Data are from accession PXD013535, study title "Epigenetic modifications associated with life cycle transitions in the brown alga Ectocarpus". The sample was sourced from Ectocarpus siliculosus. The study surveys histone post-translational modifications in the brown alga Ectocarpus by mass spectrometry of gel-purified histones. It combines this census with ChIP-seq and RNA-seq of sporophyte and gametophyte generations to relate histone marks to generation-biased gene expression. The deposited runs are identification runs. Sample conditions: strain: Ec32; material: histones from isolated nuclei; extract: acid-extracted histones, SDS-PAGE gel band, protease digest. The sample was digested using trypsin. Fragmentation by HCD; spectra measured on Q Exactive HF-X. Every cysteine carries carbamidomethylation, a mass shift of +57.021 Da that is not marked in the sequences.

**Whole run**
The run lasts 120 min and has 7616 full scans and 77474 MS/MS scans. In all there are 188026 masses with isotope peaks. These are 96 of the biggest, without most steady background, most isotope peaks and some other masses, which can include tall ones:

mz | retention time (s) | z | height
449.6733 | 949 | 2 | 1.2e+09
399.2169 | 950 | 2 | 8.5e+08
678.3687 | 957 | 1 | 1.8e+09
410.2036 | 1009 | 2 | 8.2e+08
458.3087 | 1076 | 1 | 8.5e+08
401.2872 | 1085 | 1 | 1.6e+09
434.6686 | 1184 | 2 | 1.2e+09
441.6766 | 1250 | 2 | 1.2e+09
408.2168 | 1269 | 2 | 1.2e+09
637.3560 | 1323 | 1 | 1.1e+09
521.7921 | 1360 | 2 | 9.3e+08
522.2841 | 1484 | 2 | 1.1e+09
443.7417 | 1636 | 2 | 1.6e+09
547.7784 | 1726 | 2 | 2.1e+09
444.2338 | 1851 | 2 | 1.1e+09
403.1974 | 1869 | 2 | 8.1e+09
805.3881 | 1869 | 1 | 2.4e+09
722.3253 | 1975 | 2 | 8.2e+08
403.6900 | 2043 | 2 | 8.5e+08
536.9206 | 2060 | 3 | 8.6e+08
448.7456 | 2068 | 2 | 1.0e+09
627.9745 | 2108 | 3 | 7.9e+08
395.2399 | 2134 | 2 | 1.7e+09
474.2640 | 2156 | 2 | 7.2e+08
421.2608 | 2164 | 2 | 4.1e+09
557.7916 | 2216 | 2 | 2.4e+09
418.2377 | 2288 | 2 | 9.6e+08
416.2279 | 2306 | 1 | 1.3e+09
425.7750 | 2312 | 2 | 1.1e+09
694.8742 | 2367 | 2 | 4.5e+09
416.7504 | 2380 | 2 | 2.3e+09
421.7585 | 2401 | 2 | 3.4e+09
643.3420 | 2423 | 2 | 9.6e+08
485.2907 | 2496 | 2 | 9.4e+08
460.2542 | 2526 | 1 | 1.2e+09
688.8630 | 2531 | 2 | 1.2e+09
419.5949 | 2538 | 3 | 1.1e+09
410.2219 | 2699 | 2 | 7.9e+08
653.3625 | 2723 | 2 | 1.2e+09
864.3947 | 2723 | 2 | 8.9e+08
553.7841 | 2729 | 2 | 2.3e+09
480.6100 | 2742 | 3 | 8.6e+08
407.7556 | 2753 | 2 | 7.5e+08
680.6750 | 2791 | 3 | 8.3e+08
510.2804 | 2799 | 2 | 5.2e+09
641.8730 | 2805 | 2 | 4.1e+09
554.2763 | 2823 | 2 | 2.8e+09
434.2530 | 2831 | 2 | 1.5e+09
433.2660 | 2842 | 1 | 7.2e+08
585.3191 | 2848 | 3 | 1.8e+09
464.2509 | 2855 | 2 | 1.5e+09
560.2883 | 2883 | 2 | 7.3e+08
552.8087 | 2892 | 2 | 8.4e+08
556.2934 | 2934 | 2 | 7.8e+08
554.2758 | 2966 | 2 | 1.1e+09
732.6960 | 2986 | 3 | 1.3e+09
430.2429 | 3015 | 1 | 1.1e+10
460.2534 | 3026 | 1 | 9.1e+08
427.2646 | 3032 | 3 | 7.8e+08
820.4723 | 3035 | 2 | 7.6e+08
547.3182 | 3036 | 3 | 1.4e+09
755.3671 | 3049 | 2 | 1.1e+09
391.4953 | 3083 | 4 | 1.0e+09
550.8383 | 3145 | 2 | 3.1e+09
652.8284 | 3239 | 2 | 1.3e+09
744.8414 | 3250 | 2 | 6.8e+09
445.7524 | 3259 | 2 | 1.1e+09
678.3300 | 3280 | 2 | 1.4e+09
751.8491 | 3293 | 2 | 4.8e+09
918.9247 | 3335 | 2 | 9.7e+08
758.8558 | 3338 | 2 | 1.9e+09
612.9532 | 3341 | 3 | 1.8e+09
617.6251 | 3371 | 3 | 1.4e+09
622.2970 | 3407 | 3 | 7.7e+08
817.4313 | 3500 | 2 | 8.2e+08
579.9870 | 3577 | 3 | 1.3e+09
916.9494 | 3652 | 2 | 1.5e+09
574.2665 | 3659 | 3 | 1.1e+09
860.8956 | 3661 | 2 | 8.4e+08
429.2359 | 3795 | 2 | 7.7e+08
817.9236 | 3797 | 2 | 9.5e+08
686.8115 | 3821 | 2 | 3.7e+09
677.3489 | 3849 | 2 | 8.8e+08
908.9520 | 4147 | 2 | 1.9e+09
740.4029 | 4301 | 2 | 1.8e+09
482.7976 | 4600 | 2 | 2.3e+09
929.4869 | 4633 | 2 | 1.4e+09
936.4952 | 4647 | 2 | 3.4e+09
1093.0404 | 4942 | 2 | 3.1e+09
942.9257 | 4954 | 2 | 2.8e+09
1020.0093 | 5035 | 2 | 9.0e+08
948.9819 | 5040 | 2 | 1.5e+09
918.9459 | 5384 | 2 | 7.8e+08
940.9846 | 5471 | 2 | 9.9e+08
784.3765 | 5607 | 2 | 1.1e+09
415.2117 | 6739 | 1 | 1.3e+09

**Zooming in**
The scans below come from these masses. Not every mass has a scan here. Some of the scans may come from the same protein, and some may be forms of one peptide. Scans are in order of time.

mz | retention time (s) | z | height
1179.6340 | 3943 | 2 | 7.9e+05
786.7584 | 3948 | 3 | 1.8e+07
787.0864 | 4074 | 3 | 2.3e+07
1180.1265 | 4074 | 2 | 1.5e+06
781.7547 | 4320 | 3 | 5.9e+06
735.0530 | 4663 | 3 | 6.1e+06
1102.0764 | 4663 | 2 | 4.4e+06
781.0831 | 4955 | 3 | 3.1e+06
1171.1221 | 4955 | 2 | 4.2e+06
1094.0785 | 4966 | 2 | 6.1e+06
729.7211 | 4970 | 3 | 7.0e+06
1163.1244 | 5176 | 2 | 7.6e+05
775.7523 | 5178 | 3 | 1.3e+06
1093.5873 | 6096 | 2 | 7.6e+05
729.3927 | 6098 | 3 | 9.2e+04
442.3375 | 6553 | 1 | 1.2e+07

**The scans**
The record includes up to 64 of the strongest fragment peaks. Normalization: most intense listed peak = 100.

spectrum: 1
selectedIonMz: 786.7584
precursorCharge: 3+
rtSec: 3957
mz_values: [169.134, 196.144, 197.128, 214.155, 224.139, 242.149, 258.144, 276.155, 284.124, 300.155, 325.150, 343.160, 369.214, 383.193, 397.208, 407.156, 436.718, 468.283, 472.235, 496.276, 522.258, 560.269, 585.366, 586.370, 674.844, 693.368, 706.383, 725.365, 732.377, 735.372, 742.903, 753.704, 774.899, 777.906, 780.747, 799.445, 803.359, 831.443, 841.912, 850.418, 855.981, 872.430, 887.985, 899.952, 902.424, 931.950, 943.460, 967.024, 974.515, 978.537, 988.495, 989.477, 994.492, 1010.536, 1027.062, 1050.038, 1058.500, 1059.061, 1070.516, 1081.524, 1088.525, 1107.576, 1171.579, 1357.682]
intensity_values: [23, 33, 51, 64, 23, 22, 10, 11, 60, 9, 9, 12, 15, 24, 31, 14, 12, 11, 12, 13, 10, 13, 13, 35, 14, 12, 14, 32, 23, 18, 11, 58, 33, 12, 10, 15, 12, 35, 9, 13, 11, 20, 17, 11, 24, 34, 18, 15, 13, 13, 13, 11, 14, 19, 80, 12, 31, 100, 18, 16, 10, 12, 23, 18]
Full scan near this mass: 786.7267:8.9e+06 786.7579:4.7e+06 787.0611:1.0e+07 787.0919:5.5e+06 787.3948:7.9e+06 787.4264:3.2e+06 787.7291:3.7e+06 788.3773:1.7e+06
Proposed sequence: QLPSGTLLVTGPYSVNGVPM(+15.99)RR
ID confidence: high
Peak labels: 674.844: y12++; 725.365: y13++ +T; 774.899: y14++ +V; 831.443: y15++ +L; 887.985: y16++ +L; 967.024: y18++ +GT; 1010.536: y19++ +S; 1059.061: y20++ +P; 242.149: b2+ +QL; 693.368: y13-CH4SO++; 742.903: y14-CH4SO++; 799.445: y15-CH4SO++; 855.981: y16-CH4SO++; 978.537: y19-CH4SO++; 1027.062: y20-CH4SO++; 224.139: b2-H2O+; 214.155: a2+; 780.747: parent-H2O+++; 258.144: int. VTG; 343.160: int. PSGT
Further peaks fit a co-eluting peptide: VPGEIYQDVSVLDAHNVM(+15.99)VEK (3+, m/z 786.73): 197.128: b2+; 276.155: y2+; 383.193: b4+; 496.276: b5+; 522.258: y4+; 735.372: y6+; 872.430: y7+; 902.424: b8+; 943.460: y8+; 1058.500: y9+; 1088.525: b10+; 1171.579: y10+; 1357.682: y12+

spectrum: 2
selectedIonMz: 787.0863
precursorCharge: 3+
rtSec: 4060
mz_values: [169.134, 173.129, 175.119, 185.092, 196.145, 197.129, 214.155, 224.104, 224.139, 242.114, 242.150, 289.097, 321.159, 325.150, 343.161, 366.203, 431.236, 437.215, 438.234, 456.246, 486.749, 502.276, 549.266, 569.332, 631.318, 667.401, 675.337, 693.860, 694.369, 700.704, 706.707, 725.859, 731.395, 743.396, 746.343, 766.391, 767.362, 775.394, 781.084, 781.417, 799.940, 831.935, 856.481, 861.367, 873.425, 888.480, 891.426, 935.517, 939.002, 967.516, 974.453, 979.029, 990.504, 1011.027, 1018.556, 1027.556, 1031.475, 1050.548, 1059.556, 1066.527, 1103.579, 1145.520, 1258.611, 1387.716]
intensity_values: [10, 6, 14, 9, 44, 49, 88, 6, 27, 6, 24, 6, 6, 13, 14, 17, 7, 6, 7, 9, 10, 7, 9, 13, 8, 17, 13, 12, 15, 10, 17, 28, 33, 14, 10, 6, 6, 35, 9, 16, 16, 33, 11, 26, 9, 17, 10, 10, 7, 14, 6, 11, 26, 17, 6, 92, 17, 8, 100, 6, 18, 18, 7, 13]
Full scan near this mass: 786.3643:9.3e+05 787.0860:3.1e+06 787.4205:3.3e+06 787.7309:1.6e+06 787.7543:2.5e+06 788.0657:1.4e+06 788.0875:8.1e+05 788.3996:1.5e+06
Compared with scan 1, this peptide measures about 0.98 Da heavier. Shared peaks include scan 1's b2+. Moved by the same mass, divided by the ion's charge: that scan's y12++ to 675.337, y13++ to 725.859, y14++ to 775.394, y15++ to 831.935, y16++ to 888.480.
Proposed sequence: QLPSGTLLVTGPYSVN(+0.98)GVPM(+15.99)RR
ID confidence: high
Lower-ranked matches: QLPSGTLLVTGPYSVN(+0.98)GVP(+15.99)MRR, very low
Peak labels (top candidate): 175.119: y1+ +R; 731.395: y6+; 366.203: y6++; 675.337: y12++; 725.859: y13++ +T; 775.394: y14++ +V; 831.935: y15++ +L; 888.480: y16++ +L; 939.002: y17++ +T; 967.516: y18++ +G; 1011.027: y19++ +S; 1059.556: y20++ +P; 706.707: y20+++; 242.150: b2+ +QL; 667.401: y6-CH4SO+; 693.860: y13-CH4SO++; 743.396: y14-CH4SO++; 766.391: y14-H2O++; 799.940: y15-CH4SO++; 856.481: y16-CH4SO++; 935.517: y18-CH4SO++; 979.029: y19-CH4SO++; 1027.556: y20-CH4SO++; 1050.548: y20-H2O++; 224.139: b2-H2O+; 214.155: a2+; 781.084: parent-H2O+++; 781.417: parent-NH3+++; 169.134: int. VP-CO; 185.092: int. PS; 197.129: int. VP; 224.104: int. PSG-H2O; 242.114: int. PSG; 343.161: int. PSGT; 456.246: int. PSGTL; 569.332: int. PSGTLL

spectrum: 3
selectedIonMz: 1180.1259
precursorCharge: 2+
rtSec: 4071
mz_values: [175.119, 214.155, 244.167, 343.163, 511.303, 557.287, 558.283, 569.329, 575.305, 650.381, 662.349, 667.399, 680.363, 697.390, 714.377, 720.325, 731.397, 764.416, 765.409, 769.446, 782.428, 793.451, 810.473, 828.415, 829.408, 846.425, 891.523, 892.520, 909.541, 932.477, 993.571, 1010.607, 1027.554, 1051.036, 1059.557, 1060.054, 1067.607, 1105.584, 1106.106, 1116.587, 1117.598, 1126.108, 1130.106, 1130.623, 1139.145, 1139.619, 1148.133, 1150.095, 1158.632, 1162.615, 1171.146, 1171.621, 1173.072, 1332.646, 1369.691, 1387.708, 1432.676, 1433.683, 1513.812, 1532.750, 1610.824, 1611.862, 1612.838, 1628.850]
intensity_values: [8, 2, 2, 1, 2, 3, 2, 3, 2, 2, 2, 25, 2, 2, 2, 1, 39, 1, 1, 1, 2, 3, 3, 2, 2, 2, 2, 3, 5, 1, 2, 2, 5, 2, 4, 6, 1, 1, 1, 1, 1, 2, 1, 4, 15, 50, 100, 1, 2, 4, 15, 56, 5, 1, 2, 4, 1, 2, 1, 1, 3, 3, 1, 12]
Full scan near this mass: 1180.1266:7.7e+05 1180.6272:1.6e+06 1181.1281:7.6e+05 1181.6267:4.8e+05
Same neutral mass as scan 2, at another charge and at about the same time. The peaks in common include that scan's y1+, y6+ and y20++.
Proposed sequence: QLPSGTLLVTGPYSVN(+0.98)GVPM(+15.99)RR
ID confidence: high
Lower-ranked matches: QLPSGTLLVTGPYSVN(+0.98)GVP(+15.99)MRR, very low
Peak labels (top candidate): 175.119: y1+ +R; 575.305: y4+ +PM(+15.99)R; 731.397: y6+ +GV; 846.425: y7+ +N(+0.98); 1059.557: y20++; 697.390: b7+; 810.473: b8+ +L; 909.541: b9+ +V; 1067.607: b11+ +TG; 1513.812: b15+; 1628.850: b16+ +N(+0.98); 558.283: y4-NH3+; 667.399: y6-CH4SO+; 714.377: y6-NH3+; 782.428: y7-CH4SO+; 829.408: y7-NH3+; 1332.646: y12-NH3+; 1433.683: y13-NH3+; 1532.750: y14-NH3+; 1027.554: y20-CH4SO++; 1051.036: y20-NH3++; 680.363: b7-NH3+; 793.451: b8-NH3+; 891.523: b9-H2O+; 892.520: b9-NH3+; 993.571: b10-NH3+; 1610.824: b16-H2O+; 214.155: a2+; 1148.133: parent-CH4SO++; 1171.621: parent-NH3++; 343.163: int. PSGT; 569.329: int. PSGTLL; 1060.054: y20++ isotope

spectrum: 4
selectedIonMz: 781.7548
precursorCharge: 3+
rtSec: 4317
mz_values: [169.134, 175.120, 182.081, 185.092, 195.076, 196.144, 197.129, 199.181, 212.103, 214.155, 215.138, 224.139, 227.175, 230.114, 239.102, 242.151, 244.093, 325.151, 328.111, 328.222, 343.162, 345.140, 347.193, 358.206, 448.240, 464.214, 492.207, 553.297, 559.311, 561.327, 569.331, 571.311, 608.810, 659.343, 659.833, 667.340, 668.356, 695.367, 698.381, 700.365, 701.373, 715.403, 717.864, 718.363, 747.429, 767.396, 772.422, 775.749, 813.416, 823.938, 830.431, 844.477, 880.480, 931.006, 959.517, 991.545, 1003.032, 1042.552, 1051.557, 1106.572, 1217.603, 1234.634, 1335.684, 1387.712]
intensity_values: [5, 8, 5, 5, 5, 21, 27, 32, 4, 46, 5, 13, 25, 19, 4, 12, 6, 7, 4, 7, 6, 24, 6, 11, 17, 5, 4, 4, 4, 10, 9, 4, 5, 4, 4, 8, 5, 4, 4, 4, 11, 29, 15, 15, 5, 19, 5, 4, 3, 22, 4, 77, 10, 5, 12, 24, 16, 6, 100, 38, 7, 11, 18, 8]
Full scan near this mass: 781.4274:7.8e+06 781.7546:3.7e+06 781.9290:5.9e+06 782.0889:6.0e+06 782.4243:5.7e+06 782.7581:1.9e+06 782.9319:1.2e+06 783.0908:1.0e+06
Compared with scan 2, the neutral mass is about 15.99 Da lighter. Shared peaks include scan 2's b2+ and y1+. Moved by the same mass, divided by the ion's charge: that scan's y6+ to 715.403, y6++ to 358.206, y12++ to 667.340, y13++ to 717.864, y14++ to 767.396.
Proposed sequence: QLPSGTLLVTGPYSVN(+0.98)GVPMRR
ID confidence: very high
Peak labels: 175.120: y1+ +R; 559.311: y4+ +PMR; 715.403: y6+ +GV; 358.206: y6++; 830.431: y7+ +N(+0.98); 667.340: y12++; 717.864: y13++ +T; 767.396: y14++ +V; 823.938: y15++ +L; 880.480: y16++ +L; 931.006: y17++ +T; 959.517: y18++ +G; 1003.032: y19++ +S; 1051.557: y20++ +P; 701.373: y20+++; 242.151: b2+ +QL; 698.381: y6-NH3+; 1042.552: y20-H2O++; 224.139: b2-H2O+; 214.155: a2+; 775.749: parent-H2O+++; 169.134: int. VP-CO; 185.092: int. PS; 197.129: int. VP; 199.181: int. LL-CO; 215.138: int. TL; 227.175: int. LL; 328.222: int. TLL; 343.162: int. PSGT; 569.331: int. PSGTLL; 718.363: y13++ isotope

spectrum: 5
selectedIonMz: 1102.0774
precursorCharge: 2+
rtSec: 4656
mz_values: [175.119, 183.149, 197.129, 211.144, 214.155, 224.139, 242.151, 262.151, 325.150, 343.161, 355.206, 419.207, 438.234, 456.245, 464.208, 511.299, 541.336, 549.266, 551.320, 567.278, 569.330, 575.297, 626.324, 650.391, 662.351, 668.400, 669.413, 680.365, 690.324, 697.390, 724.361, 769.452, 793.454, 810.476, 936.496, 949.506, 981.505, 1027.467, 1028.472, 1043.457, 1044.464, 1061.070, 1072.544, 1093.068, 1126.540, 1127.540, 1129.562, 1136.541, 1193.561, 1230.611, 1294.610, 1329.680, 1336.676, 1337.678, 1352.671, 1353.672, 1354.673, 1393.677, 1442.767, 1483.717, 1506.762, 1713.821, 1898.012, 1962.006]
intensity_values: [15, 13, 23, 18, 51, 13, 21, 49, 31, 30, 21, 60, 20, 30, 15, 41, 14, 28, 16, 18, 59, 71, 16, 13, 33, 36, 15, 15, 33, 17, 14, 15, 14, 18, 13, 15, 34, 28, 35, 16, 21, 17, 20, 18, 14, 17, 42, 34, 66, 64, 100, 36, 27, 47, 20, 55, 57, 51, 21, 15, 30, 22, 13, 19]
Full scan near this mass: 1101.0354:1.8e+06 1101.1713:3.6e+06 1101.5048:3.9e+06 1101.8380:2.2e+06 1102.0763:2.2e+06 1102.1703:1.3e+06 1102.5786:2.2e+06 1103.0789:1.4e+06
Compared with scan 2, the neutral mass is about 156.10 Da lighter. The peaks in common include scan 2's b2+ and y1+. Moved by the same mass, divided by the ion's charge: that scan's y6+ to 575.297 (y5+ here), y20++ to 981.505 (y19++ here).
Proposed sequence: QLPSGTLLVTGPYSVN(+0.98)GVPM(+15.99)R
ID confidence: high
Lower-ranked matches: QLPSGTLLVTGPYSVN(+0.98)GVP(+15.99)MR, very low
Peak labels (top candidate): 175.119: y1+ +R; 419.207: y3+ +PM(+15.99); 575.297: y5+ +GV; 690.324: y6+ +N(+0.98); 1136.541: y10+; 1193.561: y11+ +G; 1294.610: y12+ +T; 1393.677: y13+ +V; 1506.762: y14+ +L; 1962.006: y19+; 981.505: y19++; 242.151: b2+ +QL; 697.390: b7+; 810.476: b8+ +L; 511.299: y5-CH4SO+; 626.324: y6-CH4SO+; 1072.544: y10-CH4SO+; 1129.562: y11-CH4SO+; 1230.611: y12-CH4SO+; 1329.680: y13-CH4SO+; 1442.767: y14-CH4SO+; 1898.012: y19-CH4SO+; 949.506: y19-CH4SO++; 224.139: b2-H2O+; 567.278: b6-NH3+; 680.365: b7-NH3+; 214.155: a2+; 1093.068: parent-H2O++; 343.161: int. PSGT; 456.245: int. PSGTL; 569.330: int. PSGTLL

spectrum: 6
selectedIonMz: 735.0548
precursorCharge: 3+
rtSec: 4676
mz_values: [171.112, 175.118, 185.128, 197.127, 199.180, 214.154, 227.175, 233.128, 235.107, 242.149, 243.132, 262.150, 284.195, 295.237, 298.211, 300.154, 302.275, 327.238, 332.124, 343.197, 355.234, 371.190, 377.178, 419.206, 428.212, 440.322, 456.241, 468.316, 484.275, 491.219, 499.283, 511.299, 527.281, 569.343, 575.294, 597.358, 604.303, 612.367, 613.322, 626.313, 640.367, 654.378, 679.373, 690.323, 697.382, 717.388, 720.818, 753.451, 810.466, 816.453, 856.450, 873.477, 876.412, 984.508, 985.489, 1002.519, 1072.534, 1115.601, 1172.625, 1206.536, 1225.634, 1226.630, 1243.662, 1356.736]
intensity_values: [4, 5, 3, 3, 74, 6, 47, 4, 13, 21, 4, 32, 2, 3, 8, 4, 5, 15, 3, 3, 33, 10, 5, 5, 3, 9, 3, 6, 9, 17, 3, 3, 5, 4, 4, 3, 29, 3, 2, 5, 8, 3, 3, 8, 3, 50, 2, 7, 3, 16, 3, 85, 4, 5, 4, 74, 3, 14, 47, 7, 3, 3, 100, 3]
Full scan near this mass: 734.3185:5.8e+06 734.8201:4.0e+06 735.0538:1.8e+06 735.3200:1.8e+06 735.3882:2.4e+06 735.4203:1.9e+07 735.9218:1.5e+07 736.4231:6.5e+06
Proposed sequence: QLPSGTLLVTGPYSVN(+0.98)GVPM(+15.99)R
ID confidence: very low
Peak labels: 175.118: y1+ +R; 419.206: y3+ +PM(+15.99); 575.294: y5+ +GV; 690.323: y6+ +N(+0.98); 876.412: y8+ +SV; 242.149: b2+ +QL; 697.382: b7+; 810.466: b8+ +L; 511.299: y5-CH4SO+; 1072.534: y10-CH4SO+; 679.373: b7-H2O+; 214.154: a2+

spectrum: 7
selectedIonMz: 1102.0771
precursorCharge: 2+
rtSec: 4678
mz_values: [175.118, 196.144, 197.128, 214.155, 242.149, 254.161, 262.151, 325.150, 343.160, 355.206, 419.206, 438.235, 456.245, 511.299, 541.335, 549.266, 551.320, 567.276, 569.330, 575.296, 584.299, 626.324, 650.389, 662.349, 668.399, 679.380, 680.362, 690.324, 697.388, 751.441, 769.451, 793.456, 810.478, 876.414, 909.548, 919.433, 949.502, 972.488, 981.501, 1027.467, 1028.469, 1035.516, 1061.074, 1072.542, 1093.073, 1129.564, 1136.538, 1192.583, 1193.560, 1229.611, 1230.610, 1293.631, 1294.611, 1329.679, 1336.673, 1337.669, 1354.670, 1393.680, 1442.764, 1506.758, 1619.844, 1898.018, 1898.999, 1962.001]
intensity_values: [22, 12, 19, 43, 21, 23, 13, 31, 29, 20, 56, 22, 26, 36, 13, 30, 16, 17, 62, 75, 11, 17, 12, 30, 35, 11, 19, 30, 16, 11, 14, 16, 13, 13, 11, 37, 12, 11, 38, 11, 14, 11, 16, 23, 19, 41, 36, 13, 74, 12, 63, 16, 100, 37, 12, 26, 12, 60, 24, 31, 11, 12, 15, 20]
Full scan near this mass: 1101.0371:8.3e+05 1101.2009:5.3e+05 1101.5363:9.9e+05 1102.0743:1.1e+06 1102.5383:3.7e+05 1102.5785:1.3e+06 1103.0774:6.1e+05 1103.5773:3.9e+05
The same precursor as scan 5 and at about the same time. The peaks in common include that scan's y6+, y10+, y11+, y12+, y13+, y14+, y19+ and y19++.
Proposed sequence: QLPSGTLLVTGPYSVN(+0.98)GVPM(+15.99)R
ID confidence: high
Lower-ranked matches: QLPSGTLLVTGPYSVN(+0.98)GVP(+15.99)MR, very low
Peak labels (top candidate): 175.118: y1+ +R; 419.206: y3+ +PM(+15.99); 575.296: y5+ +GV; 690.324: y6+ +N(+0.98); 1136.538: y10+; 1193.560: y11+ +G; 1294.611: y12+ +T; 1393.680: y13+ +V; 1506.758: y14+ +L; 1619.844: y15+ +L; 1962.001: y19+; 981.501: y19++; 242.149: b2+ +QL; 584.299: b6+; 697.388: b7+ +L; 810.478: b8+ +L; 909.548: b9+ +V; 355.206: y3-CH4SO+; 511.299: y5-CH4SO+; 626.324: y6-CH4SO+; 1072.542: y10-CH4SO+; 1129.564: y11-CH4SO+; 1230.610: y12-CH4SO+; 1329.679: y13-CH4SO+; 1442.764: y14-CH4SO+; 949.502: y19-CH4SO++; 972.488: y19-H2O++; 567.276: b6-NH3+; 679.380: b7-H2O+; 680.362: b7-NH3+; 214.155: a2+; 1093.073: parent-H2O++; 197.128: int. VP; 343.160: int. PSGT; 456.245: int. PSGTL; 569.330: int. PSGTLL

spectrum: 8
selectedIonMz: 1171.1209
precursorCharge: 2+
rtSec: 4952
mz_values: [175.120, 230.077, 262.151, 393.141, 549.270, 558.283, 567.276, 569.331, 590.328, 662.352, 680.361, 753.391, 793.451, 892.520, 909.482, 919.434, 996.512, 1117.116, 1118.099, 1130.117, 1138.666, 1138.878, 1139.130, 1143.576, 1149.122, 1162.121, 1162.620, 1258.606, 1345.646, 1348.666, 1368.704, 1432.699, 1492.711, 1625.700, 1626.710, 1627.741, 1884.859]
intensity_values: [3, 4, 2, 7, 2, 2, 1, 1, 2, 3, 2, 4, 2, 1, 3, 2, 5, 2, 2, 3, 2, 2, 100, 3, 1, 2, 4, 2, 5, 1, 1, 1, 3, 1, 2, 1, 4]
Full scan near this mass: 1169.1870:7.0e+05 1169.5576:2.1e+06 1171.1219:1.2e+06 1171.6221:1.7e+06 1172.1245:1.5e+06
Proposed sequence: (-17.03)-QLPSGTLLVTGPYSVNGVPM(+15.99)RR
ID confidence: high
Peak labels: 175.120: y1+ +R; 1348.666: y12+; 567.276: b6+; 680.361: b7+ +L; 793.451: b8+ +L; 892.520: b9+ +V; 558.283: y4-NH3+; 1432.699: y13-NH3+; 549.270: b6-H2O+; 662.352: b7-H2O+; 1139.130: parent-CH4SO++; 1162.121: parent-H2O++; 1162.620: parent-NH3++

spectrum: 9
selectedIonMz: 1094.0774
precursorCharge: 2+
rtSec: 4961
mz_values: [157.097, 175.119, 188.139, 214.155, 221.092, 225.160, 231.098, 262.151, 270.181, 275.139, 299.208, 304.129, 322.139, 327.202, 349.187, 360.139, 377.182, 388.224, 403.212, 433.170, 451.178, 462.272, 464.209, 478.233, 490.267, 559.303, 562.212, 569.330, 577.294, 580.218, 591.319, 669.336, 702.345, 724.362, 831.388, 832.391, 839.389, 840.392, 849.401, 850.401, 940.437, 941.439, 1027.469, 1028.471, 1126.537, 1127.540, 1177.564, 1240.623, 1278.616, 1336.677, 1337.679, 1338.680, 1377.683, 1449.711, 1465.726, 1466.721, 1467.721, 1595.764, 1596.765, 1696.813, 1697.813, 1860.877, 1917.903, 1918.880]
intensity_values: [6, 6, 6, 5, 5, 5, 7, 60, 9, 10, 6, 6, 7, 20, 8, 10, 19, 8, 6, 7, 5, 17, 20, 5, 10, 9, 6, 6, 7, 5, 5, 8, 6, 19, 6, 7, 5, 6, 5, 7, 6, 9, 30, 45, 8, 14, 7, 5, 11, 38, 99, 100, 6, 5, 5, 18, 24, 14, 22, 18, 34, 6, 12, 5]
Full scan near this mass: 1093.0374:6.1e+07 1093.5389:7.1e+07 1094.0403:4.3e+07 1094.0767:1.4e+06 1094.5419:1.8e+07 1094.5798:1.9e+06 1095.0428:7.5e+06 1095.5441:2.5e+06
Compared with scan 7, the neutral mass is about 16.00 Da lighter. Recurring here: that scan's y1+. Shifted by that mass: that scan's y3+ to 403.212, y5+ to 559.303, y11+ to 1177.564, y12+ to 1278.616, y13+ to 1377.683.
Proposed sequence: QLPSGTLLVTGPYSVN(+0.98)GVPMR
ID confidence: low
Peak labels: 175.119: y1+ +R; 403.212: y3+ +PM; 559.303: y5+ +GV; 1177.564: y11+; 1278.616: y12+ +T; 1377.683: y13+ +V; 214.155: a2+

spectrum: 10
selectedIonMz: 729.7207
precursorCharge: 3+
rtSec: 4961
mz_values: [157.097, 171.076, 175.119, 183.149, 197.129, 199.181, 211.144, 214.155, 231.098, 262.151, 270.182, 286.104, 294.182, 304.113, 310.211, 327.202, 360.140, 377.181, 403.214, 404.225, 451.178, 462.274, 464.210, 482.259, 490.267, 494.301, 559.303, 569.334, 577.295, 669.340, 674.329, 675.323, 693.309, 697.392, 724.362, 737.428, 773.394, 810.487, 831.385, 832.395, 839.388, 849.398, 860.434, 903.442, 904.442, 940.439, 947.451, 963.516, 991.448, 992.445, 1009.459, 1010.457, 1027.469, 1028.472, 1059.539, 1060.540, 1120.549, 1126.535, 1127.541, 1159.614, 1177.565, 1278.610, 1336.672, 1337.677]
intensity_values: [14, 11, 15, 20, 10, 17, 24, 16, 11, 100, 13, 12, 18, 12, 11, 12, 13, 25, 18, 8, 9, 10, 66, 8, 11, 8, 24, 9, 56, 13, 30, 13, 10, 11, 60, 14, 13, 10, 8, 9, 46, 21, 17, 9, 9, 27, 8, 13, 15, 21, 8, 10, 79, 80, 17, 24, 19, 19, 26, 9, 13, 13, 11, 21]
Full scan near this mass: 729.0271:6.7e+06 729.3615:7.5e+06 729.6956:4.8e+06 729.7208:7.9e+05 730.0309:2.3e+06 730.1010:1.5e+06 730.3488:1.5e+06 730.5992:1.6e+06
Relative to scan 7, the neutral mass is about 16.00 Da lighter. Shared peaks include that scan's b7+, b8+ and y1+. Moved by the same mass: scan 7's y3+ to 403.214, y5+ to 559.303, y6+ to 674.329, y10+ to 1120.549, y11+ to 1177.565.
Proposed sequence: QLPSGTLLVTGPYSVN(+0.98)GVPMR
ID confidence: very high
Peak labels: 175.119: y1+ +R; 403.214: y3+ +PM; 559.303: y5+ +GV; 674.329: y6+ +N(+0.98); 773.394: y7+ +V; 860.434: y8+ +S; 1120.549: y10+ +PY; 1177.565: y11+ +G; 1278.610: y12+ +T; 697.392: b7+; 810.487: b8+ +L; 214.155: a2+

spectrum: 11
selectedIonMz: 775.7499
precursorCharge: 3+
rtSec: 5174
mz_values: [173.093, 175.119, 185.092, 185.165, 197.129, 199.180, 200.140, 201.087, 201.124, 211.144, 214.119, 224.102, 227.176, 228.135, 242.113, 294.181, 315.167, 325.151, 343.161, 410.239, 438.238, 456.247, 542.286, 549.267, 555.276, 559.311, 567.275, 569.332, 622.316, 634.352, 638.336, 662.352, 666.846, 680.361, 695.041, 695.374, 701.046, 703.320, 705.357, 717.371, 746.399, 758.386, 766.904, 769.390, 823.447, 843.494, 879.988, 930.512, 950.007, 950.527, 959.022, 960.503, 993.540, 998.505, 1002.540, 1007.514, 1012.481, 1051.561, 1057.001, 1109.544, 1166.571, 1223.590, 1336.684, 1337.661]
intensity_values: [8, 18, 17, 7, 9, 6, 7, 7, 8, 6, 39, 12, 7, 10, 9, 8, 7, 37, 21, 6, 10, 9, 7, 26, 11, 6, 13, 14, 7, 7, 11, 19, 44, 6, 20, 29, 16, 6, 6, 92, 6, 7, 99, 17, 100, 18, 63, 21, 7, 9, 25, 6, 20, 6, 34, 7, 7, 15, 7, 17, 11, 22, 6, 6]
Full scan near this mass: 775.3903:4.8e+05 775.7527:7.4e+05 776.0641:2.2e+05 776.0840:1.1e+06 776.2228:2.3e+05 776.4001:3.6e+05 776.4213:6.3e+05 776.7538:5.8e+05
Relative to scan 8, this peptide measures about 16.00 Da lighter. The peaks in common include scan 8's b6+, b7+ and y1+.
Proposed sequence: (-17.03)-QLPSGTLLVTGPYSVNGVPMRR
ID confidence: very high
Peak labels: 175.119: y1+ +R; 559.311: y4+ +PMR; 638.336: y11++; 666.846: y12++ +G; 717.371: y13++ +T; 766.904: y14++ +V; 823.447: y15++ +L; 879.988: y16++ +L; 930.512: y17++ +T; 959.022: y18++ +G; 1002.540: y19++ +S; 701.046: y20+++ +P; 567.275: b6+; 680.361: b7+ +L; 542.286: y4-NH3+; 456.247: y8-NH3++; 758.386: y14-NH3++; 993.540: y19-H2O++; 549.267: b6-H2O+; 662.352: b7-H2O+; 197.129: a2+; 294.181: a3+; 185.092: int. PS; 199.180: int. LL-CO; 201.124: int. VT; 211.144: int. LP; 214.119: int. VN; 224.102: int. PSG-H2O; 227.176: int. LL; 242.113: int. PSG; 343.161: int. PSGT; 569.332: int. PSGTLL

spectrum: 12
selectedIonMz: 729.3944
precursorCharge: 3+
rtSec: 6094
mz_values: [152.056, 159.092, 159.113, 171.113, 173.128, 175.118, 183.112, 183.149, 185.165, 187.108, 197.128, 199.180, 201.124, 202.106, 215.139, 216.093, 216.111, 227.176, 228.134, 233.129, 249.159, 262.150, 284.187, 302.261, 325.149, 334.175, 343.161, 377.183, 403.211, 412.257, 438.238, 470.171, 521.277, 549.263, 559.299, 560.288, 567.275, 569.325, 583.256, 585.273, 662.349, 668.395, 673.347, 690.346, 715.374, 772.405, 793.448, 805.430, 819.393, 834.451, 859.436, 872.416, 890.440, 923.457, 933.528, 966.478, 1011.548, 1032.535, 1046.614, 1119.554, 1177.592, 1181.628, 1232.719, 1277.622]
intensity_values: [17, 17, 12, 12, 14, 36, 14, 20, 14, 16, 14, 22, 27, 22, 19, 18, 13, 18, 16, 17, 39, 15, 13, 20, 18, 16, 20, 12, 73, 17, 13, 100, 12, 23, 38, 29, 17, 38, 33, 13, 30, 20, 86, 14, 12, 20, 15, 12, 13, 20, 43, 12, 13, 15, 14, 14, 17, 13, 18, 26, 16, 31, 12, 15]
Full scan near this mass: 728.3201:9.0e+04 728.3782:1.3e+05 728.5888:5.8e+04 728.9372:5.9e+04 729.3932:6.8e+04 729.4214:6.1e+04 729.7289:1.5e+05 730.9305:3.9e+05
Against scan 10, the neutral mass is about 0.98 Da lighter. Shared peaks include scan 10's y1+, y3+ and y5+. Moved by the same mass: that scan's y6+ to 673.347, y7+ to 772.405, y8+ to 859.436, y10+ to 1119.554, y12+ to 1277.622.
Proposed sequence: QLPSGTLLVTGPYSVNGVPMR
ID confidence: high
Peak labels: 175.118: y1+ +R; 403.211: y3+ +PM; 202.106: y3++; 559.299: y5+ +GV; 673.347: y6+ +N; 772.405: y7+ +V; 859.436: y8+ +S; 1119.554: y10+ +PY; 560.288: y10++; 1277.622: y12+ +TG; 567.275: b6-NH3+; 793.448: b8-NH3+; 343.161: int. PSGT; 569.325: int. PSGTLL

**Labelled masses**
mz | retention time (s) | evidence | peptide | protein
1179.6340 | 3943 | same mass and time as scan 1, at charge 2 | QLPSGTLLVTGPYSVNGVPM(+15.99)RR | 60S ribosomal protein L6 (D7G468)
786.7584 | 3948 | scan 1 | QLPSGTLLVTGPYSVNGVPM(+15.99)RR | 60S ribosomal protein L6 (D7G468)
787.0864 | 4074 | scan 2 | QLPSGTLLVTGPYSVN(+0.98)GVPM(+15.99)RR (site uncertain) | 60S ribosomal protein L6 (D7G468)
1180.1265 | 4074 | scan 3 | QLPSGTLLVTGPYSVN(+0.98)GVPM(+15.99)RR (site uncertain) | 60S ribosomal protein L6 (D7G468)
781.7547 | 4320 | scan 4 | QLPSGTLLVTGPYSVN(+0.98)GVPMRR | 60S ribosomal protein L6 (D7G468)
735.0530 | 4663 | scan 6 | QLPSGTLLVTGPYSVN(+0.98)GVPM(+15.99)R (only a guess) | 60S ribosomal protein L6 (D7G468), if the peptide is right
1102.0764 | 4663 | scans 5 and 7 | QLPSGTLLVTGPYSVN(+0.98)GVPM(+15.99)R (site uncertain) | 60S ribosomal protein L6 (D7G468)
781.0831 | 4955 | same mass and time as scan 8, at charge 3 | (-17.03)-QLPSGTLLVTGPYSVNGVPM(+15.99)RR | 60S ribosomal protein L6 (D7G468)
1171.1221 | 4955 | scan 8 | (-17.03)-QLPSGTLLVTGPYSVNGVPM(+15.99)RR | 60S ribosomal protein L6 (D7G468)
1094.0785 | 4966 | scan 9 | QLPSGTLLVTGPYSVN(+0.98)GVPMR (uncertain) | 60S ribosomal protein L6 (D7G468), if the peptide is right
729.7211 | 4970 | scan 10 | QLPSGTLLVTGPYSVN(+0.98)GVPMR | 60S ribosomal protein L6 (D7G468)
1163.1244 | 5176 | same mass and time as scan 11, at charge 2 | (-17.03)-QLPSGTLLVTGPYSVNGVPMRR | 60S ribosomal protein L6 (D7G468)
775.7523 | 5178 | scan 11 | (-17.03)-QLPSGTLLVTGPYSVNGVPMRR | 60S ribosomal protein L6 (D7G468)
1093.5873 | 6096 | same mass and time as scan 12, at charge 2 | QLPSGTLLVTGPYSVNGVPMR | 60S ribosomal protein L6 (D7G468)
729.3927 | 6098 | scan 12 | QLPSGTLLVTGPYSVNGVPMR | 60S ribosomal protein L6 (D7G468)
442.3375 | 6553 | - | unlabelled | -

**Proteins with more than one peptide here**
- Scans 1, 2, 3, 4, 5, 7, 8, 10, 11 and 12: 2 peptides of 60S ribosomal protein L6 (Esi_0055_0025, D7G468). These scans cover residues 61-82 of its 179 residues. Scans 6 and 9 may belong here too.